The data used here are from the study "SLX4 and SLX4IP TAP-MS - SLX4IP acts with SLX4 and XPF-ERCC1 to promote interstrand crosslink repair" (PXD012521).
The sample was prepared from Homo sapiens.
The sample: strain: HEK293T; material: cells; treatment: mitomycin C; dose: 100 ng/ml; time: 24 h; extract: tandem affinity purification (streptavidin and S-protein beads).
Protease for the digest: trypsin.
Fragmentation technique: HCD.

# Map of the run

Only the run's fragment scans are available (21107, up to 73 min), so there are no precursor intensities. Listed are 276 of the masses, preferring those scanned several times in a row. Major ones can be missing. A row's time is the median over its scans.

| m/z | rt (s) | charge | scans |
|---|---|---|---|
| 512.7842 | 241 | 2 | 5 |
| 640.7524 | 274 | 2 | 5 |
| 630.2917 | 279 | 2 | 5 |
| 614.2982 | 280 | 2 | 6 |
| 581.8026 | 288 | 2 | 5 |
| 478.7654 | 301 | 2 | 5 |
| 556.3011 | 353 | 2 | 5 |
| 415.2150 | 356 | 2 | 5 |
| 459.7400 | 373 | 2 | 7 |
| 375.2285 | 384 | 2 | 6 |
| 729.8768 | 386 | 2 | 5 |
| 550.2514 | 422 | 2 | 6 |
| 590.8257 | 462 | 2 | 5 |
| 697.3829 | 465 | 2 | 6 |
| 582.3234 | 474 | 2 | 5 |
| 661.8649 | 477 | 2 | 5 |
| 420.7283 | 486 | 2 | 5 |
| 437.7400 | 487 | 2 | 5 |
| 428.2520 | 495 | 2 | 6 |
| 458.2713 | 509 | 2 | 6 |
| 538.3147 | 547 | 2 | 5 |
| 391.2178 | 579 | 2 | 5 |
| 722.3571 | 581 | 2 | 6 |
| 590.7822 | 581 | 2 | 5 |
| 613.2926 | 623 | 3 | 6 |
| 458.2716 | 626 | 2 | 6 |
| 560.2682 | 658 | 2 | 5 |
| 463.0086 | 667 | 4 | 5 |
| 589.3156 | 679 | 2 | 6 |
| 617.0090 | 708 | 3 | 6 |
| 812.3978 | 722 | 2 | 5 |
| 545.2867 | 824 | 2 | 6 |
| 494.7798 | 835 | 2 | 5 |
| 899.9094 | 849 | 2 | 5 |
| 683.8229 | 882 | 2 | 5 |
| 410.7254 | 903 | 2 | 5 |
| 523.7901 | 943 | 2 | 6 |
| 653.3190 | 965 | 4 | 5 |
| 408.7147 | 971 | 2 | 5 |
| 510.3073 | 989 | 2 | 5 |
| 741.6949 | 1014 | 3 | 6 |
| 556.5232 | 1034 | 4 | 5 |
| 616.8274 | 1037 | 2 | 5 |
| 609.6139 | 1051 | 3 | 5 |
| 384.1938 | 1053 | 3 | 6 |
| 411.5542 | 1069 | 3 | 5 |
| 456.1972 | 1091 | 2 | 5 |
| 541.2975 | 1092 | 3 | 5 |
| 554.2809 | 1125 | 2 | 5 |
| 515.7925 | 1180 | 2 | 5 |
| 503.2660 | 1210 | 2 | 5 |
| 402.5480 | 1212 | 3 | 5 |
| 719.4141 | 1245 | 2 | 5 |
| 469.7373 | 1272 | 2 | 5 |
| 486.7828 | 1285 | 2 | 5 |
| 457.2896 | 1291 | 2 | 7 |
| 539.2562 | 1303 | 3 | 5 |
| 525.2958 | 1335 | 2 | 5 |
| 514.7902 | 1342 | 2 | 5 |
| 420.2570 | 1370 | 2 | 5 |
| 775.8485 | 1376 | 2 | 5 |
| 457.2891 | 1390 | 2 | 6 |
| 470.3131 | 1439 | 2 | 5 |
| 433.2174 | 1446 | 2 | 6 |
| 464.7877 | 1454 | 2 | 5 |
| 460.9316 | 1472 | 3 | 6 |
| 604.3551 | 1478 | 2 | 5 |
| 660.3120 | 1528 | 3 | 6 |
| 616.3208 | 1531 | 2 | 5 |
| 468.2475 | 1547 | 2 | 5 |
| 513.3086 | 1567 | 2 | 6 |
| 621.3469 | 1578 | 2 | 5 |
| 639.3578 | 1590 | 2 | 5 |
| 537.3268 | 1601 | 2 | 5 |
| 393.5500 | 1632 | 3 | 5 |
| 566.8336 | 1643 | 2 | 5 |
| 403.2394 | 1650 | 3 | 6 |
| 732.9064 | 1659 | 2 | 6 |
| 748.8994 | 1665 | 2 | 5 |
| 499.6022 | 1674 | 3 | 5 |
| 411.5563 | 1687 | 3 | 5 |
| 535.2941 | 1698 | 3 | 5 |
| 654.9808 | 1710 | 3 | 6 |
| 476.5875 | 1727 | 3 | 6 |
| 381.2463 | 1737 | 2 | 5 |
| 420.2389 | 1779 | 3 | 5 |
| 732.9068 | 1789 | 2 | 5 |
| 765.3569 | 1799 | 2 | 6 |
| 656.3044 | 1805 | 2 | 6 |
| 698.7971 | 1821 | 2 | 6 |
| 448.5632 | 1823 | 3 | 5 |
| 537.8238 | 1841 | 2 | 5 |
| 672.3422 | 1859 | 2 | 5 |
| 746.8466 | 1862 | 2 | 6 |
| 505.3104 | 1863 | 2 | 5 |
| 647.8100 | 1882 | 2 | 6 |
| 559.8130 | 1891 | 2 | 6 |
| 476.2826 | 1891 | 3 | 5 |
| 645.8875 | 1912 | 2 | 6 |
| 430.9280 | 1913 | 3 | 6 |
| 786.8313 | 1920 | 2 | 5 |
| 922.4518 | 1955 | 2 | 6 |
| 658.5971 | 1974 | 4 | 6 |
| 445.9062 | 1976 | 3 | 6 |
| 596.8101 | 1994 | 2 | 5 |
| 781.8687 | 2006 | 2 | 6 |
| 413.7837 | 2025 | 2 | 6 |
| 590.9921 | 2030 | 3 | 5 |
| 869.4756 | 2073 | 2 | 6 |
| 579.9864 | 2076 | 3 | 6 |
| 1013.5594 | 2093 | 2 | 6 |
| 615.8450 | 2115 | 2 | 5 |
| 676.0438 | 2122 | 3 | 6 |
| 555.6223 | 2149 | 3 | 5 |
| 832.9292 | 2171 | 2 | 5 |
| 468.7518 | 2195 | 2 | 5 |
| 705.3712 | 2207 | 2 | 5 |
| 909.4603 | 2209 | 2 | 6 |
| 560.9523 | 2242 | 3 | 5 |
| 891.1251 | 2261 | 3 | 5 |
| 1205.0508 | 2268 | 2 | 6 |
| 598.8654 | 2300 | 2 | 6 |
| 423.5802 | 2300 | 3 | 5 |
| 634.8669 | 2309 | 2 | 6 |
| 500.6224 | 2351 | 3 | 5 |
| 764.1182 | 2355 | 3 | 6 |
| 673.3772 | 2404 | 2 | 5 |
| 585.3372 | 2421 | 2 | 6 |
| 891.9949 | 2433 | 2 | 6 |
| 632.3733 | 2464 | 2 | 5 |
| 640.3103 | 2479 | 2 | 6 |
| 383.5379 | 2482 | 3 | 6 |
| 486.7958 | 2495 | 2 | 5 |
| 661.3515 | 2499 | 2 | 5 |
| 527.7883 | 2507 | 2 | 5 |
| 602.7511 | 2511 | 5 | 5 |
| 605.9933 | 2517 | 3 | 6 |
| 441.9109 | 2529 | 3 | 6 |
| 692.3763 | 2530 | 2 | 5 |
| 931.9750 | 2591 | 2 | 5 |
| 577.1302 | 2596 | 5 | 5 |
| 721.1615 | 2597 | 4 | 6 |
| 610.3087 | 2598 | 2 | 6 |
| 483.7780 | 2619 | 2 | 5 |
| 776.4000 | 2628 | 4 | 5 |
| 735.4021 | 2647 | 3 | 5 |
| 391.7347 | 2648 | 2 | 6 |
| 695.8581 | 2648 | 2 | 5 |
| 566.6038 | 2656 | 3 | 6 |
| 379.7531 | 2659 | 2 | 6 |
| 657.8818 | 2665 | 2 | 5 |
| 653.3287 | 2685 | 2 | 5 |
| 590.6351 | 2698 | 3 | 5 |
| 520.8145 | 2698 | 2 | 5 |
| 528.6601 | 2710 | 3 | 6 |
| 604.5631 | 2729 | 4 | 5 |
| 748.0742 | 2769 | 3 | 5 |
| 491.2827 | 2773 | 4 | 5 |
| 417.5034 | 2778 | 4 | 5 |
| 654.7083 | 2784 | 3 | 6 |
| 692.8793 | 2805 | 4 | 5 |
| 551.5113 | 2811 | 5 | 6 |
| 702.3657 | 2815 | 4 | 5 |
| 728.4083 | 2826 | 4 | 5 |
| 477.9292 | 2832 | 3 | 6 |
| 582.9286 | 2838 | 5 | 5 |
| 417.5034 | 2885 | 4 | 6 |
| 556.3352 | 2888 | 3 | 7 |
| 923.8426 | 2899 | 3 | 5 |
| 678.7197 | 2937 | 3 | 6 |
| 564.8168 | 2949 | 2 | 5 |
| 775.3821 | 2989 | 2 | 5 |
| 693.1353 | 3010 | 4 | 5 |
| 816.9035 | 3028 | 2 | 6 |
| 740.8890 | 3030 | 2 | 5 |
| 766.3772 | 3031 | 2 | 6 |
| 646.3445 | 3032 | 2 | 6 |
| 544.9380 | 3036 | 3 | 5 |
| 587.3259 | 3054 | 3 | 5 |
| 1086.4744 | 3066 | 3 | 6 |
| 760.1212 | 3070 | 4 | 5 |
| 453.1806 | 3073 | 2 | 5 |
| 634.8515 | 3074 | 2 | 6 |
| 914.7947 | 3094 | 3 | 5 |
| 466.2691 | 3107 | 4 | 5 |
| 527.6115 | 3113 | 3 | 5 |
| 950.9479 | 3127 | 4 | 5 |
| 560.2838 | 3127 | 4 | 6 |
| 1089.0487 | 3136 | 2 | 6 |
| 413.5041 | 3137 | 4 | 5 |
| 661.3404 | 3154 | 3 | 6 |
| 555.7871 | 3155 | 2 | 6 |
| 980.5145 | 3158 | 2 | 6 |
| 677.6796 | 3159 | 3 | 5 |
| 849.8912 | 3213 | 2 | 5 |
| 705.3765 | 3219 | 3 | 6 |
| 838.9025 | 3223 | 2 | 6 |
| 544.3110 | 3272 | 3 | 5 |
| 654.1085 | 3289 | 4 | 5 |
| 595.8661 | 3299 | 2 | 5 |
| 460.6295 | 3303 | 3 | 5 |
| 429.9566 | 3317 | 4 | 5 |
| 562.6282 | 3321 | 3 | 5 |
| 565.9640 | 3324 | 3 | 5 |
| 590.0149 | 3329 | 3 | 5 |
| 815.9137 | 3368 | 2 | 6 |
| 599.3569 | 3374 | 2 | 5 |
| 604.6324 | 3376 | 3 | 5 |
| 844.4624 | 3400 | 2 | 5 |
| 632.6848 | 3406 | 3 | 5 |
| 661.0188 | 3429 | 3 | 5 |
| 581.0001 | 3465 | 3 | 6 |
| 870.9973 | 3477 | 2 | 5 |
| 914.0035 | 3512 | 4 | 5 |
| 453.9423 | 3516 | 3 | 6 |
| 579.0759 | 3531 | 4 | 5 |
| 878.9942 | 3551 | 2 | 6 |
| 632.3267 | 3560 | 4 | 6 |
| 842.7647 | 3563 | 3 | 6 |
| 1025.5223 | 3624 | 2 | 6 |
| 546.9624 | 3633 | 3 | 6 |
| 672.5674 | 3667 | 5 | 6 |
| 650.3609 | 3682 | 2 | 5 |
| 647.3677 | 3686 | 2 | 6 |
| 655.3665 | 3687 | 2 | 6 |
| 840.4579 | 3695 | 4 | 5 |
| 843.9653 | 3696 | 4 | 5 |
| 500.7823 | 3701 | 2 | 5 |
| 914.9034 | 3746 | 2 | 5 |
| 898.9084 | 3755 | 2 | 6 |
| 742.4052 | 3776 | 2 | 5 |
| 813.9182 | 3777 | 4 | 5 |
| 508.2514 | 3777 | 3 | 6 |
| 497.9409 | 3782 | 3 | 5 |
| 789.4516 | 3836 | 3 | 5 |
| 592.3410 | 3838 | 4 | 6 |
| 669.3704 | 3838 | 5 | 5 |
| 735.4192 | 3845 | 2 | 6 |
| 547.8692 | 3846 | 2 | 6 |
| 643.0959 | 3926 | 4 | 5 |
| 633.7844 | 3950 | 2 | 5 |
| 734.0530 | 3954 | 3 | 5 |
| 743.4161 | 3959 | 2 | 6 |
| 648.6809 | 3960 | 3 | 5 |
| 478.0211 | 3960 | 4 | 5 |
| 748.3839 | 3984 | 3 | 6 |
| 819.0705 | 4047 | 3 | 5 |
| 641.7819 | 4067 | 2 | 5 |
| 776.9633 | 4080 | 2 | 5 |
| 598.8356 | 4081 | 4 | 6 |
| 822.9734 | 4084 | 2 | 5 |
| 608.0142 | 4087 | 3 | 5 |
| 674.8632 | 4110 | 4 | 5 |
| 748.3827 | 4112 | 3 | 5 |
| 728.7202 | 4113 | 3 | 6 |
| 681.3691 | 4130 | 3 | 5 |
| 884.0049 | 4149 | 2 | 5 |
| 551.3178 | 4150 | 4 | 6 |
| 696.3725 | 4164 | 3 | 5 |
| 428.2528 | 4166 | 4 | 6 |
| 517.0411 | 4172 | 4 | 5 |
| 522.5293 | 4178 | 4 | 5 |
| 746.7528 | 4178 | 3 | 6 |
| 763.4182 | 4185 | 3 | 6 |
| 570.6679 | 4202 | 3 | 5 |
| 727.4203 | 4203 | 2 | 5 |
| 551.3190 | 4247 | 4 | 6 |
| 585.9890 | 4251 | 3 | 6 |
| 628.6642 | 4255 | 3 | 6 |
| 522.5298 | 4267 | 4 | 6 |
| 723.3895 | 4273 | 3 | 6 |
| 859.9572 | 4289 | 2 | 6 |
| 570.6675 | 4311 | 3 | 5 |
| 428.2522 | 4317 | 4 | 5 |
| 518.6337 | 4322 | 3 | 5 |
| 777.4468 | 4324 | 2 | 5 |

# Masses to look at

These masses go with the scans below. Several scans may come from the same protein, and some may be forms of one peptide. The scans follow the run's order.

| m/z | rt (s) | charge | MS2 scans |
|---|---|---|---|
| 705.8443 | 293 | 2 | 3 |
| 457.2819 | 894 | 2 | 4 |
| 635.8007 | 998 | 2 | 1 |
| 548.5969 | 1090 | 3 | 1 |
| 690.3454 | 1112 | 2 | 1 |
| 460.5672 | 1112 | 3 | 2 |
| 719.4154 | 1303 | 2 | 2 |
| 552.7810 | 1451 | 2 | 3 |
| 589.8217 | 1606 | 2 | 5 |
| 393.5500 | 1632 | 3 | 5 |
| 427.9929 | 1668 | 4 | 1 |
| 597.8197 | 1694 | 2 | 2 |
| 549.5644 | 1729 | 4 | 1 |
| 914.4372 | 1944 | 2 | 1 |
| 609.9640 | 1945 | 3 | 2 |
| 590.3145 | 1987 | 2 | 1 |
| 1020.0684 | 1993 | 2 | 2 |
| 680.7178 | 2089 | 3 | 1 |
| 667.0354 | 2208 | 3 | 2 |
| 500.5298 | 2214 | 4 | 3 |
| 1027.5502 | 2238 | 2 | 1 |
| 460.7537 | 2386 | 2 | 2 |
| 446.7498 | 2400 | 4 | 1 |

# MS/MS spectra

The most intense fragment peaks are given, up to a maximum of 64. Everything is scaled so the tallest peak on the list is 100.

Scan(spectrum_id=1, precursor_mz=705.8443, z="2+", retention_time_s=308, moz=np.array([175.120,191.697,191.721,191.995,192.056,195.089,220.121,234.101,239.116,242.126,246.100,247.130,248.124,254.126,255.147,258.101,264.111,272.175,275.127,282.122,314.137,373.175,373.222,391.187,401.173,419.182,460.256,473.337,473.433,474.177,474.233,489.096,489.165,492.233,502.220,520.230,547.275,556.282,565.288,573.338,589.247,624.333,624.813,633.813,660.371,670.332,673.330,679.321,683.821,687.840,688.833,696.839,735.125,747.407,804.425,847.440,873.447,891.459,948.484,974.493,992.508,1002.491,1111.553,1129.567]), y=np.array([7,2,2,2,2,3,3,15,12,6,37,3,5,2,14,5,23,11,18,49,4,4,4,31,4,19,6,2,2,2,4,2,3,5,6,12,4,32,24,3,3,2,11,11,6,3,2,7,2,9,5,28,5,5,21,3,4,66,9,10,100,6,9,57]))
Peptide candidates:
- GSHHTSGSSLSTPR (0.99)
Assigned peaks:
* 175.12 = y1
* 239.12 = int. HT
* 247.13 = int. HH-CO
* 254.13 = a3
* 255.15 = y2-NH3
* 264.11 = b3-H2O
* 272.18 = y2
* 275.13 = int. HH
* 282.12 = b3
* 373.22 = y3
* 391.19 = a4
* 401.17 = b4-H2O
* 419.18 = b4
* 460.26 = y4
* 492.23 = a5
* 502.22 = b5-H2O
* 520.23 = b5
* 556.28 = y11-H2O^2
* 565.29 = y11^2
* 573.34 = y5
* 589.25 = b6-H2O
* 624.81 = y12-H2O^2
* 633.81 = y12^2
* 660.37 = y6
* 696.84 = parent-H2O^2
* 747.41 = y7
* 804.43 = y8
* 873.45 = y9-H2O
* 891.46 = y9
* 974.49 = y10-H2O
* 992.51 = y10
* 1111.55 = y11-H2O
* 1129.57 = y11

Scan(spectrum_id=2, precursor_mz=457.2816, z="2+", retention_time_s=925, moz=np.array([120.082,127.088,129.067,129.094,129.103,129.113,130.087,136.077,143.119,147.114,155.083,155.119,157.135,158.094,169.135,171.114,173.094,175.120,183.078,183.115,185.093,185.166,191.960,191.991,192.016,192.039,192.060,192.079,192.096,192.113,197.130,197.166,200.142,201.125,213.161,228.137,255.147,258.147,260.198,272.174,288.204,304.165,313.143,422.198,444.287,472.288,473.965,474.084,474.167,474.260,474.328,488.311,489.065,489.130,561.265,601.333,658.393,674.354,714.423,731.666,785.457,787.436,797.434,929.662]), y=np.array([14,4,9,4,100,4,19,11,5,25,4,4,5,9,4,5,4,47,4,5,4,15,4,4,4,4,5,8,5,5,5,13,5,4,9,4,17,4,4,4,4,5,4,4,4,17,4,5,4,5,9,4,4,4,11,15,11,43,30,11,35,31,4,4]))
Peptide candidates:
- KALEISPR (0.99)
Assigned peaks:
* 129.11 = R immonium
* 158.09 = y1-NH3
* 175.12 = y1
* 183.12 = b2-NH3
* 200.14 = b2
* 228.14 = y4-NH3^2
* 255.15 = y2-NH3
* 272.17 = y2
* 472.29 = y4
* 601.33 = y5
* 714.42 = y6
* 785.46 = y7

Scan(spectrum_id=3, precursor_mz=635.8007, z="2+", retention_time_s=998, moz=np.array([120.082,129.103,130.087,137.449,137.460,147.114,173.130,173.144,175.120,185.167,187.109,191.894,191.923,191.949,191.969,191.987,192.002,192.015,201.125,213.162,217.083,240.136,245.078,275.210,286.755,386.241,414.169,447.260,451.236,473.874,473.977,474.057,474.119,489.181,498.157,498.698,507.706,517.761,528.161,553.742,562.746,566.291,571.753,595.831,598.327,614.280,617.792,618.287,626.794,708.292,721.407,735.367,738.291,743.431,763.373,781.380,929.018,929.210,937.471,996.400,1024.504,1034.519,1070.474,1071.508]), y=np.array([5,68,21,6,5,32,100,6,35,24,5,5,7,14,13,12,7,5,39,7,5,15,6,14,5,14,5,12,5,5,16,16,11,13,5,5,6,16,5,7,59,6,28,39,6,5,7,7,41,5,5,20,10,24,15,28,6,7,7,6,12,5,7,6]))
Peptide candidates:
- SISSDPLEEKK, carrying a calcium ion in place of two protons (+37.947 Da) at an undetermined site (0.90)
Assigned peaks:
* 129.10 = y1-H2O
* 130.09 = y1-NH3
* 147.11 = y1
* 173.13 = a2
* 201.13 = b2
* 275.21 = y2
* 386.24 = y3-H2O
* 528.16 = b5
* 553.74 = b10-H2O^2
* 562.75 = b10^2
* 626.79 = parent-H2O^2
* 743.43 = y6
* 996.40 = b9
* 1070.47 = y9

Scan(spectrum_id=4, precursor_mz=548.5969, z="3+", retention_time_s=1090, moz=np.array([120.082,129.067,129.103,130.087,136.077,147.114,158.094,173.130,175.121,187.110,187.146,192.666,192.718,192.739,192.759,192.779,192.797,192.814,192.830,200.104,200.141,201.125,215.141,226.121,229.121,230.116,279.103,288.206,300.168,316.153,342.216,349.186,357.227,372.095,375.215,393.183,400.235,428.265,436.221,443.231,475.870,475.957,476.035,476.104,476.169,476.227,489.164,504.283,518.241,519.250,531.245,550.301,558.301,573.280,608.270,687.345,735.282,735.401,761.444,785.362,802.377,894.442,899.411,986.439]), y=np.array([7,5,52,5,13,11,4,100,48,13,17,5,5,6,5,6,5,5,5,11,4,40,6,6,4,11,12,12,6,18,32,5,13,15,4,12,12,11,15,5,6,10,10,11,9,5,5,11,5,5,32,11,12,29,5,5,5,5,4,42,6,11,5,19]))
Peptide candidates:
- SIDLTQSNPDHSSSR (0.99)
Assigned peaks:
* 158.09 = y1-NH3
* 173.13 = a2
* 175.12 = y1
* 187.15 = int. LT-CO
* 201.13 = b2
* 215.14 = int. LT
* 229.12 = int. ID
* 230.12 = int. TQ
* 316.15 = b3
* 349.19 = y3
* 393.18 = y7^2
* 436.22 = y4
* 573.28 = y5
* 785.36 = y7
* 899.41 = y8
* 986.44 = y9

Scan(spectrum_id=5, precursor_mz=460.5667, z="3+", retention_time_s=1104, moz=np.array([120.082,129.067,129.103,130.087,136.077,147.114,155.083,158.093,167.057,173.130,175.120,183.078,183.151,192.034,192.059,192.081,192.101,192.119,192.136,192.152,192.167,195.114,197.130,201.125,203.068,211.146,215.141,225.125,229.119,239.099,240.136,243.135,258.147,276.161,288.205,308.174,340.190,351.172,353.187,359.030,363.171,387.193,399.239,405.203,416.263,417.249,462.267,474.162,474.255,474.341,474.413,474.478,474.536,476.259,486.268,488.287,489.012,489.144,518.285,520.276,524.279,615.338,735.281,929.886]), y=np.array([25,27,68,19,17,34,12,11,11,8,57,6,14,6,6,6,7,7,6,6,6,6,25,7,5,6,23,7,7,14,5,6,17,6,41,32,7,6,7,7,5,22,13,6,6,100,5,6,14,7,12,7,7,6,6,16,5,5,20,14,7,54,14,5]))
Peptide candidates:
- M[Oxidation]KSISSDPLEEK (0.99)
Assigned peaks:
* 129.10 = y1-H2O
* 130.09 = y1-NH3
* 147.11 = y1
* 258.15 = y2-H2O
* 276.16 = y2
* 308.17 = y5^2
* 340.19 = int. PLE
* 363.17 = b3
* 387.19 = y3-H2O
* 405.20 = y3
* 476.26 = b4
* 518.29 = y4
* 615.34 = y5

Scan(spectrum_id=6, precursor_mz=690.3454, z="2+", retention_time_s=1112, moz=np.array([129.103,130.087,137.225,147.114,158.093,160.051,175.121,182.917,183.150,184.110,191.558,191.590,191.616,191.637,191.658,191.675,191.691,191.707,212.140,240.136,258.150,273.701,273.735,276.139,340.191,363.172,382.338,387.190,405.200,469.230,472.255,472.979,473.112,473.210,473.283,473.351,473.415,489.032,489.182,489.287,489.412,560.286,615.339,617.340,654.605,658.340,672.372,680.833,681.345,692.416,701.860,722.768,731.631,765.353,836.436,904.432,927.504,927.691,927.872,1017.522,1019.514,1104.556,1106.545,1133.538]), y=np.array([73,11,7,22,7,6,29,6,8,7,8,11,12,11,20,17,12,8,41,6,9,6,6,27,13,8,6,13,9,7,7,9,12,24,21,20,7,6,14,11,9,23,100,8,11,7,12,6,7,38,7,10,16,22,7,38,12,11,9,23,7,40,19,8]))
The same neutral mass as scan 5, at another charge and at about the same time. Recurring here: that scan's b3, y1, y3 and y5.
Peptide candidates:
- M[Oxidation]KSISSDPLEEK (0.99)
Assigned peaks:
* 129.10 = y1-H2O
* 130.09 = y1-NH3
* 147.11 = y1
* 212.14 = b2-CH4SO
* 258.15 = y2-H2O
* 276.14 = b2
* 340.19 = int. PLE
* 363.17 = b3
* 387.19 = y3-H2O
* 405.20 = y3
* 469.23 = int. PLEE
* 615.34 = y5
* 681.35 = parent-H2O^2
* 765.35 = b7
* 904.43 = y8
* 1017.52 = y9
* 1104.56 = y10

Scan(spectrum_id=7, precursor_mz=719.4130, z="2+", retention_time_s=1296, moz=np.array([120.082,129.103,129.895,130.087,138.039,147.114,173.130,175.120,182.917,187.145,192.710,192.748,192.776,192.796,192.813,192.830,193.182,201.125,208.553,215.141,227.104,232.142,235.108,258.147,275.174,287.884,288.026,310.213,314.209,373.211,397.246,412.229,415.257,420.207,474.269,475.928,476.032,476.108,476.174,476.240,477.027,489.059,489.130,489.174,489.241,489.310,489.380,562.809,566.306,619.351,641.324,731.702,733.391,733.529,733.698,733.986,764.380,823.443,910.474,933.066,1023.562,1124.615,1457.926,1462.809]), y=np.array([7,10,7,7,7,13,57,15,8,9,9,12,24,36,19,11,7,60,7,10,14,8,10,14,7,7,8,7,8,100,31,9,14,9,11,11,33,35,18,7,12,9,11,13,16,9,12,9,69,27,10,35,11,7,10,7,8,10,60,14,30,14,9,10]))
Peptide candidates:
- SILTLSKEPGHQK (0.99)
Assigned peaks:
* 129.10 = y1-H2O
* 130.09 = y1-NH3
* 147.11 = y1
* 173.13 = a2
* 201.13 = b2
* 258.15 = y2-NH3
* 275.17 = y2
* 314.21 = b3
* 397.25 = b4-H2O
* 412.23 = y3
* 415.26 = b4
* 562.81 = y10^2
* 566.31 = y5
* 619.35 = y11^2
* 823.44 = y7
* 910.47 = y8
* 1023.56 = y9
* 1124.62 = y10

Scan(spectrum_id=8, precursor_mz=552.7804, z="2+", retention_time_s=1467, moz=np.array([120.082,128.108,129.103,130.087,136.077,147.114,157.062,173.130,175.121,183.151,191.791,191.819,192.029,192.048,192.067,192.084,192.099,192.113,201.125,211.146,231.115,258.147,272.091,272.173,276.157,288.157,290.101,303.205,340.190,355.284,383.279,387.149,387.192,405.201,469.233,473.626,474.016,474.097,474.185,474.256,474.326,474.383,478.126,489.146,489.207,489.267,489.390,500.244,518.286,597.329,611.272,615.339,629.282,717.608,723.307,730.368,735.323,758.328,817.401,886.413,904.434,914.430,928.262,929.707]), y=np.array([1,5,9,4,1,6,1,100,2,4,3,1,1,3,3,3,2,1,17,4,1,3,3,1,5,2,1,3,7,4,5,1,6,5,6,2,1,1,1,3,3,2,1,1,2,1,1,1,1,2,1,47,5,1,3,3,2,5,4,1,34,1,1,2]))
Against scan 3, the neutral mass is about 166.04 Da lighter. The peaks in common include that scan's b2 and y1. Moved by the same mass: that scan's y9 to 904.43 (y8 here).
Peptide candidates:
- SISSDPLEEK (0.99)
Assigned peaks:
* 129.10 = y1-H2O
* 130.09 = y1-NH3
* 147.11 = y1
* 173.13 = a2
* 183.15 = int. PL-CO
* 201.13 = b2
* 211.15 = int. PL
* 258.15 = y2-H2O
* 272.09 = int. SSD-H2O
* 276.16 = y2
* 288.16 = b3
* 290.10 = int. SSD
* 340.19 = int. PLE
* 387.19 = y3-H2O
* 405.20 = y3
* 469.23 = int. PLEE
* 518.29 = y4
* 597.33 = y5-H2O
* 615.34 = y5
* 730.37 = y6
* 817.40 = y7
* 904.43 = y8

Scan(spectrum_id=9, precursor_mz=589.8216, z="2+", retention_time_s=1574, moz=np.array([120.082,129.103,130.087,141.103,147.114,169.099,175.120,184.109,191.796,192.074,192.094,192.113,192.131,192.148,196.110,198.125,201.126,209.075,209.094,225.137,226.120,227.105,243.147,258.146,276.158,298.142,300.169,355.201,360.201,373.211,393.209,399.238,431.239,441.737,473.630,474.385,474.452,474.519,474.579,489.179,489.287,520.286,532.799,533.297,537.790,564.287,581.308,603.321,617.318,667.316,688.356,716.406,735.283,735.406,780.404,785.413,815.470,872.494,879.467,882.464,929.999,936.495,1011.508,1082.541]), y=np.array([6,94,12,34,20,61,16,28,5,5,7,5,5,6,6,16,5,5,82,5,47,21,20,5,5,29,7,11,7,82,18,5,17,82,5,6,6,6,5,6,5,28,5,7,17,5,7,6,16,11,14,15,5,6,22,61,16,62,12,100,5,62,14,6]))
Peptide candidates:
- NKGVLM[Oxidation]FPEK (0.99)
Assigned peaks:
* 120.08 = F immonium
* 129.10 = y1-H2O
* 130.09 = y1-NH3
* 147.11 = y1
* 225.14 = b2-H2O
* 226.12 = b2-NH3
* 243.15 = b2
* 258.15 = y2-H2O
* 276.16 = y2
* 300.17 = b3
* 355.20 = y3-H2O
* 373.21 = y3
* 399.24 = b4
* 431.24 = y7-H2O^2
* 520.29 = y4
* 532.80 = y9^2
* 533.30 = y9^2 iso1
* 581.31 = parent-NH3^2
* 603.32 = y5-CH4SO
* 667.32 = y5
* 716.41 = y6-CH4SO
* 780.40 = y6
* 815.47 = y7-CH4SO
* 872.49 = y8-CH4SO
* 879.47 = y7
* 936.50 = y8

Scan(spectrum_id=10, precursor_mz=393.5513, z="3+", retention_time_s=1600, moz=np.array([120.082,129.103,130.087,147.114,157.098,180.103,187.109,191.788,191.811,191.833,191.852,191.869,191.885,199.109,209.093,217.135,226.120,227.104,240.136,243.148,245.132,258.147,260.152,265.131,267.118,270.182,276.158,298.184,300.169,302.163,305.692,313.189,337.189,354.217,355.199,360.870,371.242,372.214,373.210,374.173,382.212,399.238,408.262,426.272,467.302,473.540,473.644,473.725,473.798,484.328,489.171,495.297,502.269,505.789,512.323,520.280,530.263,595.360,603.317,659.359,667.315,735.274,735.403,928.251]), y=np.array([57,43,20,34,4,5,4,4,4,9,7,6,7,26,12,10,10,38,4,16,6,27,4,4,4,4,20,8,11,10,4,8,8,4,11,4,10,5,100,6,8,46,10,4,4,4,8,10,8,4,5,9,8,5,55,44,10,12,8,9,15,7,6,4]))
The same neutral mass as scan 9, at another charge and at about the same time. The peaks in common include scan 9's b2, b3, b4, y1, y2, y3, y4 and y5.
Peptide candidates:
- NKGVLM[Oxidation]FPEK (0.99)
Assigned peaks:
* 120.08 = F immonium
* 129.10 = y1-H2O
* 130.09 = y1-NH3
* 147.11 = y1
* 157.10 = int. GV
* 187.11 = y3^2
* 199.11 = int. PE-CO
* 209.09 = int. PE-H2O
* 217.14 = int. FP-CO
* 226.12 = b2-NH3
* 227.10 = int. PE
* 243.15 = b2
* 245.13 = int. FP
* 258.15 = y2-H2O
* 270.18 = int. GVL
* 276.16 = y2
* 300.17 = b3
* 355.20 = y3-H2O
* 371.24 = a4
* 372.21 = parent-CH4SO^3
* 373.21 = y3
* 374.17 = int. FPE
* 382.21 = b4-NH3
* 399.24 = b4
* 484.33 = a5
* 495.30 = b5-NH3
* 502.27 = y4-H2O
* 512.32 = b5
* 520.28 = y4
* 595.36 = b6-CH4SO
* 603.32 = y5-CH4SO
* 659.36 = b6
* 667.32 = y5

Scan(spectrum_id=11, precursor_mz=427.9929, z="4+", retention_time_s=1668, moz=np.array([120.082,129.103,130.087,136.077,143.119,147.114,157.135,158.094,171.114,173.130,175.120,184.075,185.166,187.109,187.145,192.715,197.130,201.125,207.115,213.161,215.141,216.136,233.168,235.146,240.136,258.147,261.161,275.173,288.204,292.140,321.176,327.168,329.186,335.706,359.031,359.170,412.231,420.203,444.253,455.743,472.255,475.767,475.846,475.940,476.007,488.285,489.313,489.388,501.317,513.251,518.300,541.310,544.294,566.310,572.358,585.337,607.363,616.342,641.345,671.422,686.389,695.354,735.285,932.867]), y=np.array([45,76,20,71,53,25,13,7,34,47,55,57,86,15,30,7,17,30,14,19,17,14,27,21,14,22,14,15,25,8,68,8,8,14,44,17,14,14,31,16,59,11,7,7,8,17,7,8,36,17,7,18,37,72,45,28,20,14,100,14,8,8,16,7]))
Relative to scan 7, this peptide measures about 271.13 Da heavier. The peaks in common include scan 7's y1, y2, y3 and y5. Moved by the same mass: scan 7's b2 to 472.26 (b4 here), b3 to 585.34 (b5 here), b4 to 686.39 (b6 here).
Peptide candidates:
- DRSILTLSKEPGHQK (0.99)
Assigned peaks:
* 129.10 = y1-H2O
* 130.09 = y1-NH3
* 147.11 = y1
* 258.15 = y2-NH3
* 275.17 = y2
* 359.17 = b3
* 412.23 = y3
* 455.74 = y8^2
* 472.26 = b4
* 566.31 = y5
* 585.34 = b5
* 686.39 = b6
* 695.35 = y6

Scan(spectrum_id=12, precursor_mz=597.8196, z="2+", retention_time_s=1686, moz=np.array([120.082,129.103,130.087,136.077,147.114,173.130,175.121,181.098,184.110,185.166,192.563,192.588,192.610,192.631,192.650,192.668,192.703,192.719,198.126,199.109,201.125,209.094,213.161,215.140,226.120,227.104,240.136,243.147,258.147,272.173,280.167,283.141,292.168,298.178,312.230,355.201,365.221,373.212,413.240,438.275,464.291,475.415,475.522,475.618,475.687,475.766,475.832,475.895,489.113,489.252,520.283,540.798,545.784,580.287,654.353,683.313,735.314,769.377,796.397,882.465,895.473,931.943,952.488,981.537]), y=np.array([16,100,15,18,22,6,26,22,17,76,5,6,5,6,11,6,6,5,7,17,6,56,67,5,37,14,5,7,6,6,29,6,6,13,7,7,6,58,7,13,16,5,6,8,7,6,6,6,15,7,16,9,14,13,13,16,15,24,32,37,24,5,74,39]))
Compared with scan 10, this peptide measures about 15.99 Da heavier. Recurring here: that scan's b2, y1, y3 and y4. Shifted by that mass: scan 10's y5 to 683.31.
Peptide candidates:
- NKGVLM[Dioxidation]FPEK (0.90)
Assigned peaks:
* 120.08 = F immonium
* 129.10 = y1-H2O
* 130.09 = y1-NH3
* 147.11 = y1
* 226.12 = b2-NH3
* 243.15 = b2
* 258.15 = y2-H2O
* 272.17 = a3
* 283.14 = b3-NH3
* 355.20 = y3-H2O
* 373.21 = y3
* 520.28 = y4
* 540.80 = y9^2
* 683.31 = y5
* 796.40 = y6
* 895.47 = y7
* 952.49 = y8

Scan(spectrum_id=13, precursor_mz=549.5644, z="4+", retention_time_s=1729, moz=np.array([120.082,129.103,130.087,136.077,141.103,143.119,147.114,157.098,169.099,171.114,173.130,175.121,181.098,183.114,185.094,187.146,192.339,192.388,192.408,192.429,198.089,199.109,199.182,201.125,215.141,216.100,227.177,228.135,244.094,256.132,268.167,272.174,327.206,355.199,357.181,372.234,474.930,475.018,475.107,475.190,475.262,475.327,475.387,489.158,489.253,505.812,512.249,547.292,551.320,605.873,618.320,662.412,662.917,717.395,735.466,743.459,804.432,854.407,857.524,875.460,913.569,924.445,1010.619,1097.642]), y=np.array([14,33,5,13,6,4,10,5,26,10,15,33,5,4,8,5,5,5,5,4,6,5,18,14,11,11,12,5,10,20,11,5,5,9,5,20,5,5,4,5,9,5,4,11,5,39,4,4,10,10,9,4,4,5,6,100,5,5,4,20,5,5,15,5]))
Peptide candidates:
- GGTSQVGSPTLLSPAVPSKQKR (0.90)
Assigned peaks:
* 175.12 = y1
* 198.09 = b3-H2O
* 216.10 = b3
* 256.13 = int. SPA
* 268.17 = int. PAV
* 355.20 = int. SPAV
* 372.23 = y6^2
* 505.81 = y9^2
* 512.25 = b6-H2O
* 605.87 = y11^2
* 662.41 = y12^2
* 662.92 = y12^2 iso1
* 743.46 = y6
* 854.41 = b10-H2O
* 913.57 = y8
* 1010.62 = y9
* 1097.64 = y10

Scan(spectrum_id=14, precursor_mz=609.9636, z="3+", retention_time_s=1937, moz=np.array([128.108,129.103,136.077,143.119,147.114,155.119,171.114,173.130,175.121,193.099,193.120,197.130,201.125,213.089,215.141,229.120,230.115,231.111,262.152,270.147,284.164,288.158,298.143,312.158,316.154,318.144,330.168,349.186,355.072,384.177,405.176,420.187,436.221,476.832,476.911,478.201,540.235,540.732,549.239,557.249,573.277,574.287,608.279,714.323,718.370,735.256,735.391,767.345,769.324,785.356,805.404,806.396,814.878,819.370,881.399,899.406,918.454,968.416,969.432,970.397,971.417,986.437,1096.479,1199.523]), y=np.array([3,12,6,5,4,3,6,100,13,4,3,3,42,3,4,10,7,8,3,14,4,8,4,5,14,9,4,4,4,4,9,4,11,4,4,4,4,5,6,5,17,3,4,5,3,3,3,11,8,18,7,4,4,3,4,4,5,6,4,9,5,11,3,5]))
Relative to scan 4, this peptide measures about 184.10 Da heavier. Shared peaks include scan 4's y1, y3, y4, y5, y7, y8 and y9.
Peptide candidates:
- SPSIDLTQSNPDHSSSR (0.99)
Assigned peaks:
* 175.12 = y1
* 262.15 = y2
* 298.14 = int. SID-H2O
* 312.16 = int. DLT-H2O
* 316.15 = int. SID
* 330.17 = int. DLT
* 349.19 = y3
* 384.18 = y7-H2O^2
* 436.22 = y4
* 549.24 = y10-NH3^2
* 573.28 = y5
* 608.28 = y11^2
* 767.35 = y7-H2O
* 785.36 = y7
* 881.40 = y8-H2O
* 899.41 = y8
* 968.42 = y9-H2O
* 986.44 = y9
* 1096.48 = y10-H2O

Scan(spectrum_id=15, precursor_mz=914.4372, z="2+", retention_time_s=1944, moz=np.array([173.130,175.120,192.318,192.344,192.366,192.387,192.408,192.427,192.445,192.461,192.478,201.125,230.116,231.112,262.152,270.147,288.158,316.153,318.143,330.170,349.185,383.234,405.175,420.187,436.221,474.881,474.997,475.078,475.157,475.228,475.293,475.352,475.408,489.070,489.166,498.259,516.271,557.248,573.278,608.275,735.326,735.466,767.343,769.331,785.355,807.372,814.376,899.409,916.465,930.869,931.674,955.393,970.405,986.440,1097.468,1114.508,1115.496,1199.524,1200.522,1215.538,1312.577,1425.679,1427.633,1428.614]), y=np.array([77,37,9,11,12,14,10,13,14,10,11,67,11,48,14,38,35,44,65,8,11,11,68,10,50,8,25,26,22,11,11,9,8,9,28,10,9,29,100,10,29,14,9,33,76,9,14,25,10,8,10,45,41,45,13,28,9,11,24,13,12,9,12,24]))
The same neutral mass as scan 14, in a different charge state and at about the same time. Shared peaks include scan 14's y2, y3, y4, y5, y7, y8, y9 and y11^2.
Peptide candidates:
- SPSIDLTQSNPDHSSSR (0.99)
Assigned peaks:
* 175.12 = y1
* 262.15 = y2
* 316.15 = int. SID
* 330.17 = int. DLT
* 349.19 = y3
* 436.22 = y4
* 573.28 = y5
* 608.28 = y11^2
* 767.34 = y7-H2O
* 785.36 = y7
* 899.41 = y8
* 986.44 = y9
* 1097.47 = y10-NH3
* 1114.51 = y10
* 1215.54 = y11

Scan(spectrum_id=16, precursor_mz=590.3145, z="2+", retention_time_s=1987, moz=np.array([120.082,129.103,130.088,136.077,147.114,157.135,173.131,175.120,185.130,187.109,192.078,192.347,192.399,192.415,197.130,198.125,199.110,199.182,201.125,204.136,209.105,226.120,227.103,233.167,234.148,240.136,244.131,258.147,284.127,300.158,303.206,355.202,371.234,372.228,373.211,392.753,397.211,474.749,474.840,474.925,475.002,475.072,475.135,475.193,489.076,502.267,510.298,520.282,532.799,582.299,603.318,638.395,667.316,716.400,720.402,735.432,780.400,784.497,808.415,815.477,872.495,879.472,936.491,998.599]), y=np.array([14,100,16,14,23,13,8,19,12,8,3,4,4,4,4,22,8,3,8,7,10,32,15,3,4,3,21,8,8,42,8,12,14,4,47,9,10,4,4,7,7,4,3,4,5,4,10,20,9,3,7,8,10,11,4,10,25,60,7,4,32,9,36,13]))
Relative to scan 10, the neutral mass is about 0.98 Da heavier. Recurring here: that scan's y1, y3, y4 and y5. Moved by the same mass: that scan's b2 to 244.13.
Peptide candidates:
- N[Deamidated]KGVLM[Oxidation]FPEK (0.98)
Assigned peaks:
* 120.08 = F immonium
* 129.10 = y1-H2O
* 130.09 = y1-NH3
* 147.11 = y1
* 226.12 = b2-H2O
* 227.10 = b2-NH3
* 244.13 = b2
* 258.15 = y2-H2O
* 284.13 = b3-NH3
* 355.20 = y3-H2O
* 373.21 = y3
* 502.27 = y4-H2O
* 520.28 = y4
* 532.80 = y9^2
* 603.32 = y5-CH4SO
* 667.32 = y5
* 716.40 = y6-CH4SO
* 780.40 = y6
* 815.48 = y7-CH4SO
* 872.50 = y8-CH4SO
* 879.47 = y7
* 936.49 = y8

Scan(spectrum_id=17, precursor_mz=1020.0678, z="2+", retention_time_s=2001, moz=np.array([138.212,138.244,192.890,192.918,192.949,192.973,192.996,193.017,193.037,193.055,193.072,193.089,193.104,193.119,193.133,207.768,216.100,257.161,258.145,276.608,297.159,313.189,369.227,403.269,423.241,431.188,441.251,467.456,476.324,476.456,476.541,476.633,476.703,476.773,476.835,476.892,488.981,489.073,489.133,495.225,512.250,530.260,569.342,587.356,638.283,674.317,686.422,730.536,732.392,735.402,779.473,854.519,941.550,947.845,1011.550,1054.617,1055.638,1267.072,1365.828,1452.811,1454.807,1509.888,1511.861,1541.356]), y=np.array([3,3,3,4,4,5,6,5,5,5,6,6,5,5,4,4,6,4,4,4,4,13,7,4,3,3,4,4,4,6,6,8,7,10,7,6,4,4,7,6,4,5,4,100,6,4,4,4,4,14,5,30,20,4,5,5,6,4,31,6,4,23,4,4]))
Compared with scan 13, this peptide measures about 156.11 Da lighter. Recurring here: that scan's b3. Shifted by that mass: scan 13's y6 to 587.36 (y5 here), y9 to 854.52 (y8 here), y10 to 941.55 (y9 here).
Peptide candidates:
- GGTSQVGSPTLLSPAVPSKQK (0.99)
Assigned peaks:
* 216.10 = b3
* 257.16 = y2-H2O
* 258.15 = y2-NH3
* 313.19 = int. PSK
* 403.27 = y3
* 431.19 = b5
* 441.25 = int. PSKQ
* 512.25 = b6-H2O
* 530.26 = b6
* 569.34 = y5-H2O
* 587.36 = y5
* 674.32 = b8
* 686.42 = y6
* 854.52 = y8
* 941.55 = y9
* 1011.55 = parent-NH3^2
* 1054.62 = y10
* 1365.83 = y13
* 1509.89 = y15

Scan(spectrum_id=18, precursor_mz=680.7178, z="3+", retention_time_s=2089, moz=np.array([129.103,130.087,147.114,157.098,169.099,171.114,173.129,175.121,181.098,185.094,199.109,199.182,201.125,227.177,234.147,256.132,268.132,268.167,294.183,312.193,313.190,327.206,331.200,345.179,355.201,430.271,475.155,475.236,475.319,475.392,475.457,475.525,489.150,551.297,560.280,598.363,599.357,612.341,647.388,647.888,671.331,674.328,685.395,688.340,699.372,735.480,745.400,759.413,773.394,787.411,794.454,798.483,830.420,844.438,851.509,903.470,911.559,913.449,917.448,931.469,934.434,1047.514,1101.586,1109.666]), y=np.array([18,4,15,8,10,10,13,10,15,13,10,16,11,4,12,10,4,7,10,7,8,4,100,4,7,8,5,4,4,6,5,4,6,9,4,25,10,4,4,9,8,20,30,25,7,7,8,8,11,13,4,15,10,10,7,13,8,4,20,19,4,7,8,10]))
Peptide candidates:
- SR[Methyl]GGTSQVGSPTLLSPAVPSK (0.75)
- other (0.25)
Assigned peaks:
* 129.10 = y1-H2O
* 130.09 = y1-NH3
* 147.11 = y1
* 157.10 = y3-H2O^2
* 169.10 = int. PA
* 171.11 = int. AV
* 173.13 = int. LS-CO
* 181.10 = int. PT-H2O
* 185.09 = int. SP
* 199.11 = int. PT
* 199.18 = int. LL-CO
* 201.13 = int. LS
* 227.18 = int. LL
* 234.15 = y2
* 256.13 = int. SPA
* 268.17 = int. PAV
* 294.18 = int. PTL-H2O
* 312.19 = int. PTL
* 313.19 = y3-H2O
* 331.20 = y3
* 355.20 = int. SPAV
* 430.27 = y4
* 560.28 = b6
* 598.36 = y6
* 685.40 = y7
* 688.34 = b7
* 759.41 = a8
* 787.41 = b8
* 798.48 = y8
* 844.44 = b9
* 903.47 = a10
* 911.56 = y9
* 913.45 = b10-H2O
* 931.47 = b10
* 1109.67 = y11

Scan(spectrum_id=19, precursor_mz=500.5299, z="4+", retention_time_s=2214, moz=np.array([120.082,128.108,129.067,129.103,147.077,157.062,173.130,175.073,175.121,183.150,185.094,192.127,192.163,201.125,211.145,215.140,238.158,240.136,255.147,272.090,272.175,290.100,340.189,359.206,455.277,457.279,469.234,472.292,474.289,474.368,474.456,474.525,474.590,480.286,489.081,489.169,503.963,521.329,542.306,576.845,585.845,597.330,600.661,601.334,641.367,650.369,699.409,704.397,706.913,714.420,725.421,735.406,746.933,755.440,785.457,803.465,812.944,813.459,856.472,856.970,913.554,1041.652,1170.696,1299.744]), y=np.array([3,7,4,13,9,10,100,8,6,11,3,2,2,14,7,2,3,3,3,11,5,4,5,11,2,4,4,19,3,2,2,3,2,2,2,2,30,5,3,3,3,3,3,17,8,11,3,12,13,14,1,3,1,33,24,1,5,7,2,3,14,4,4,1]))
Against scan 8, the neutral mass is about 894.54 Da heavier. Recurring here: scan 8's b2. Moved by the same mass: scan 8's y1 to 1041.65 (y9 here), y2 to 1170.70 (y10 here), y3 to 1299.74 (y11 here).
Peptide candidates:
- SISSDPLEEKKALEISPR (0.99)
Assigned peaks:
* 147.08 = int. SS-CO
* 157.06 = int. SS-H2O
* 173.13 = a2
* 175.07 = int. SS
* 175.12 = y1
* 183.15 = int. PL-CO
* 185.09 = int. SP
* 201.13 = b2
* 211.15 = int. PL
* 255.15 = y2-NH3
* 272.09 = int. SSD-H2O
* 272.18 = y2
* 290.10 = int. SSD
* 340.19 = int. PLE
* 359.21 = y3
* 457.28 = y8^2
* 469.23 = int. PLEE
* 472.29 = y4
* 503.96 = y13^3
* 521.33 = y9^2
* 542.31 = y14^3
* 576.85 = y10-H2O^2
* 585.85 = y10^2
* 597.33 = int. PLEEK
* 601.33 = y5
* 641.37 = y11-H2O^2
* 650.37 = y11^2
* 706.91 = y12^2
* 714.42 = y6
* 725.42 = int. PLEEKK
* 746.93 = y13-NH3^2
* 755.44 = y13^2
* 785.46 = y7
* 856.47 = y15^2
* 856.97 = y15^2 iso1
* 913.55 = y8
* 1041.65 = y9
* 1170.70 = y10
* 1299.74 = y11

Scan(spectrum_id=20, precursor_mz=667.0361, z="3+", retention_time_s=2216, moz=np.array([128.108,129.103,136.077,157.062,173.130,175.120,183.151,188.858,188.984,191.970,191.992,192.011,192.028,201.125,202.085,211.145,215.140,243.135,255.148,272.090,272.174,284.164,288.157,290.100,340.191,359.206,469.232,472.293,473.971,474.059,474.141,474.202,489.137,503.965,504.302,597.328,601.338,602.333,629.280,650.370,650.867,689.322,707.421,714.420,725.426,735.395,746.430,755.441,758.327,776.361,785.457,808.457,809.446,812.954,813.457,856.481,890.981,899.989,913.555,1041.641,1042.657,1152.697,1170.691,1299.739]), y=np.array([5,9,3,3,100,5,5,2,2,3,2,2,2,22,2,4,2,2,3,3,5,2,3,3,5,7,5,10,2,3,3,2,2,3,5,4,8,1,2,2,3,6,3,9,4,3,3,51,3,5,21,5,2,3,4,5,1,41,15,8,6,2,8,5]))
The same neutral mass as scan 19, at another charge and at about the same time. Recurring here: that scan's y6, y7, y8, y9, y10, y11, y11^2 and y13^2.
Peptide candidates:
- SISSDPLEEKKALEISPR (0.99)
Assigned peaks:
* 173.13 = a2
* 175.12 = y1
* 183.15 = int. PL-CO
* 201.13 = b2
* 211.15 = int. PL
* 215.14 = int. LE-CO
* 243.14 = int. LE
* 255.15 = y2-NH3
* 272.09 = int. SSD-H2O
* 272.17 = y2
* 288.16 = b3
* 290.10 = int. SSD
* 340.19 = int. PLE
* 359.21 = y3
* 469.23 = int. PLEE
* 472.29 = y4
* 597.33 = int. PLEEK
* 601.34 = y5
* 650.37 = y11^2
* 650.87 = y11^2 iso1
* 714.42 = y6
* 725.43 = int. PLEEKK
* 746.43 = y13-H2O^2
* 755.44 = y13^2
* 785.46 = y7
* 812.95 = y14^2
* 813.46 = y14^2 iso1
* 890.98 = y16-H2O^2
* 899.99 = y16^2
* 913.56 = y8
* 1041.64 = y9
* 1170.69 = y10
* 1299.74 = y11

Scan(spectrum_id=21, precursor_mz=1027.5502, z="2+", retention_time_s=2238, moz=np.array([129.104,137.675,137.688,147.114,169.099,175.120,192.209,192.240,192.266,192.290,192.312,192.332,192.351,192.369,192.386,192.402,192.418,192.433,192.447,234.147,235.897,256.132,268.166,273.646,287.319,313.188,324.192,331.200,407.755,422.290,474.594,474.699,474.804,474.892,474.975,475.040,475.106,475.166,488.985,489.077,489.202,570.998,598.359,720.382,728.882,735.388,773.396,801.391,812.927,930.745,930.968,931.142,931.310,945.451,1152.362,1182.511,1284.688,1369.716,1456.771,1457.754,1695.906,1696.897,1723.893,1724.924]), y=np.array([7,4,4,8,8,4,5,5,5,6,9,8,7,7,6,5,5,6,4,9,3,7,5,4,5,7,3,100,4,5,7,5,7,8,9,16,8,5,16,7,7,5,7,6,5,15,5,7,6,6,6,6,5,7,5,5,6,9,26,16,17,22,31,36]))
Peptide candidates:
- SRGGTSQVGS[Formyl]PTLLSPAVPSK (0.10)
- SRGGTS[Formyl]QVGSPTLLSPAVPSK (0.10)
- S[Formyl]RGGTSQVGSPTLLSPAVPSK (0.10)
- [Formyl]-SRGGTSQVGSPTLLSPAVPSK (0.05)
- other (0.65)
Assigned peaks (best match):
* 129.10 = y1-H2O
* 147.11 = y1
* 234.15 = y2
* 256.13 = int. SPA
* 268.17 = int. PAV
* 313.19 = y3-H2O
* 331.20 = y3
* 598.36 = y6
* 728.88 = b15^2
* 773.40 = b8
* 812.93 = b17^2
* 945.45 = b10
* 1369.72 = b14

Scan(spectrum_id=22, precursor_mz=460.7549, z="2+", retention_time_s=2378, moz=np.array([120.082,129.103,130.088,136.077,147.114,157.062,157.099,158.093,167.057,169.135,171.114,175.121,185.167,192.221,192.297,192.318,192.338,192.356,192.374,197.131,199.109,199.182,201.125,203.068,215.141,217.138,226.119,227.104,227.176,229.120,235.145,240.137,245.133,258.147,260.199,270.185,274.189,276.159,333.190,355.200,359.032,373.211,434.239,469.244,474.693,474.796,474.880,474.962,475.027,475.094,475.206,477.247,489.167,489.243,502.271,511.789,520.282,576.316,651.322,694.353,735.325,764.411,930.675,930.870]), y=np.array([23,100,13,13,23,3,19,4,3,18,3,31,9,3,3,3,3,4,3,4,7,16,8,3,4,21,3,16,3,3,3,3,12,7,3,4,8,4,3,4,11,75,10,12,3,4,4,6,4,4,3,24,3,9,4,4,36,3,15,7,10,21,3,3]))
Against scan 9, the neutral mass is about 258.13 Da lighter. The peaks in common include scan 9's y1, y2, y3 and y4.
Peptide candidates:
- GVLMFPEK (0.99)
Assigned peaks:
* 120.08 = F immonium
* 129.10 = a2
* 130.09 = y1-NH3
* 147.11 = y1
* 157.10 = b2
* 199.11 = int. PE-CO
* 217.14 = int. LM-CO
* 227.10 = int. PE
* 245.13 = int. LM
* 258.15 = y2-H2O
* 270.19 = b3
* 276.16 = y2
* 355.20 = y3-H2O
* 373.21 = y3
* 502.27 = y4-H2O
* 520.28 = y4
* 651.32 = y5
* 764.41 = y6

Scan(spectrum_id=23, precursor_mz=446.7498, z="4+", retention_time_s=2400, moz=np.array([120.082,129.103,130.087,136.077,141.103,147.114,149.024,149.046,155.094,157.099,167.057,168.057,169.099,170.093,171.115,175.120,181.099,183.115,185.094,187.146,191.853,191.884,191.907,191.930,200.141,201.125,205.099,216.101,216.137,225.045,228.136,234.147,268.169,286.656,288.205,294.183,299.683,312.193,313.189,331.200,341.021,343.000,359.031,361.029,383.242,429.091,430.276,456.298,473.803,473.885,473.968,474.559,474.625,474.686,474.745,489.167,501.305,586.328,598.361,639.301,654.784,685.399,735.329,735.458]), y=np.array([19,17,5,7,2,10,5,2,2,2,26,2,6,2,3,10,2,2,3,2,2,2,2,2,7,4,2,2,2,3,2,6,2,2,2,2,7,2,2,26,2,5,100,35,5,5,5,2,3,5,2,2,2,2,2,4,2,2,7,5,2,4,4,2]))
Peptide candidates:
- GGTSQVGSPTLLSPAVPSK isolated at M+1 (0.90)
Assigned peaks:
* 129.10 = y1-H2O
* 130.09 = y1-NH3
* 147.11 = y1
* 157.10 = y3-H2O^2
* 216.10 = b3
* 216.14 = y2-H2O
* 234.15 = y2
* 299.68 = y6^2
* 313.19 = y3-H2O
* 331.20 = y3
* 501.31 = y5
* 598.36 = y6
* 685.40 = y7

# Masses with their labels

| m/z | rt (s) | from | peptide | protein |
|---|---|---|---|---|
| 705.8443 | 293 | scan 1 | GSHHTSGSSLSTPR | SLX4 |
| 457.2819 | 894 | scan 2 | KALEISPR | SLX4 |
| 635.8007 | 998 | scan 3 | SISSDPLEEKK plus a calcium ion in place of two protons (+37.947 Da), site not determined | SLX4 |
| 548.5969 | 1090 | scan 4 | SIDLTQSNPDHSSSR | SLX4 |
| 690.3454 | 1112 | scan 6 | M[Oxidation]KSISSDPLEEK | SLX4 |
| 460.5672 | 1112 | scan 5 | M[Oxidation]KSISSDPLEEK | SLX4 |
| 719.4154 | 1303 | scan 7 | SILTLSKEPGHQK | SLX4 |
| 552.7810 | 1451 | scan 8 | SISSDPLEEK | SLX4 |
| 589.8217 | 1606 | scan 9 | NKGVLM[Oxidation]FPEK | SLX4 |
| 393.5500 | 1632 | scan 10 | NKGVLM[Oxidation]FPEK | SLX4 |
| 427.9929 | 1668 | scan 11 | DRSILTLSKEPGHQK | SLX4 |
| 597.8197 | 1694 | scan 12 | NKGVLM[Dioxidation]FPEK | SLX4 |
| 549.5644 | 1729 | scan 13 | GGTSQVGSPTLLSPAVPSKQKR | SLX4 |
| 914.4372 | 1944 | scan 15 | SPSIDLTQSNPDHSSSR | SLX4 |
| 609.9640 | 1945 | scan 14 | SPSIDLTQSNPDHSSSR | SLX4 |
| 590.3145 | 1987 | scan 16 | N[Deamidated]KGVLM[Oxidation]FPEK | SLX4 |
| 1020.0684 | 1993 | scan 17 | GGTSQVGSPTLLSPAVPSKQK | SLX4 |
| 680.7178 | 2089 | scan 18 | SR[Methyl]GGTSQVGSPTLLSPAVPSK (uncertain) | SLX4, if the peptide is right |
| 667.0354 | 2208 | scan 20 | SISSDPLEEKKALEISPR | SLX4 |
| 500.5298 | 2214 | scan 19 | SISSDPLEEKKALEISPR | SLX4 |
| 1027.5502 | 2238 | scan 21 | SRGGTSQVGS[Formyl]PTLLSPAVPSK (only a guess) | SLX4, if the peptide is right |
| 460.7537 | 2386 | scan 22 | GVLMFPEK | SLX4 |
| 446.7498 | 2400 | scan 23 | GGTSQVGSPTLLSPAVPSK isolated at M+1 | SLX4 |

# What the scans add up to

- Scans 1, 2, 3, 4, 5, 6, 7, 8, 9, 10, 11, 12, 13, 14, 15, 16, 17, 19, 20, 22 and 23: 15 peptides of Structure-specific endonuclease subunit SLX4 (SLX4, Q8IY92). These scans cover residues 1047-1060, 1063-1099, 1111-1137 and 1168-1187 of its 1834 residues. Scans 18 and 21 may belong here too.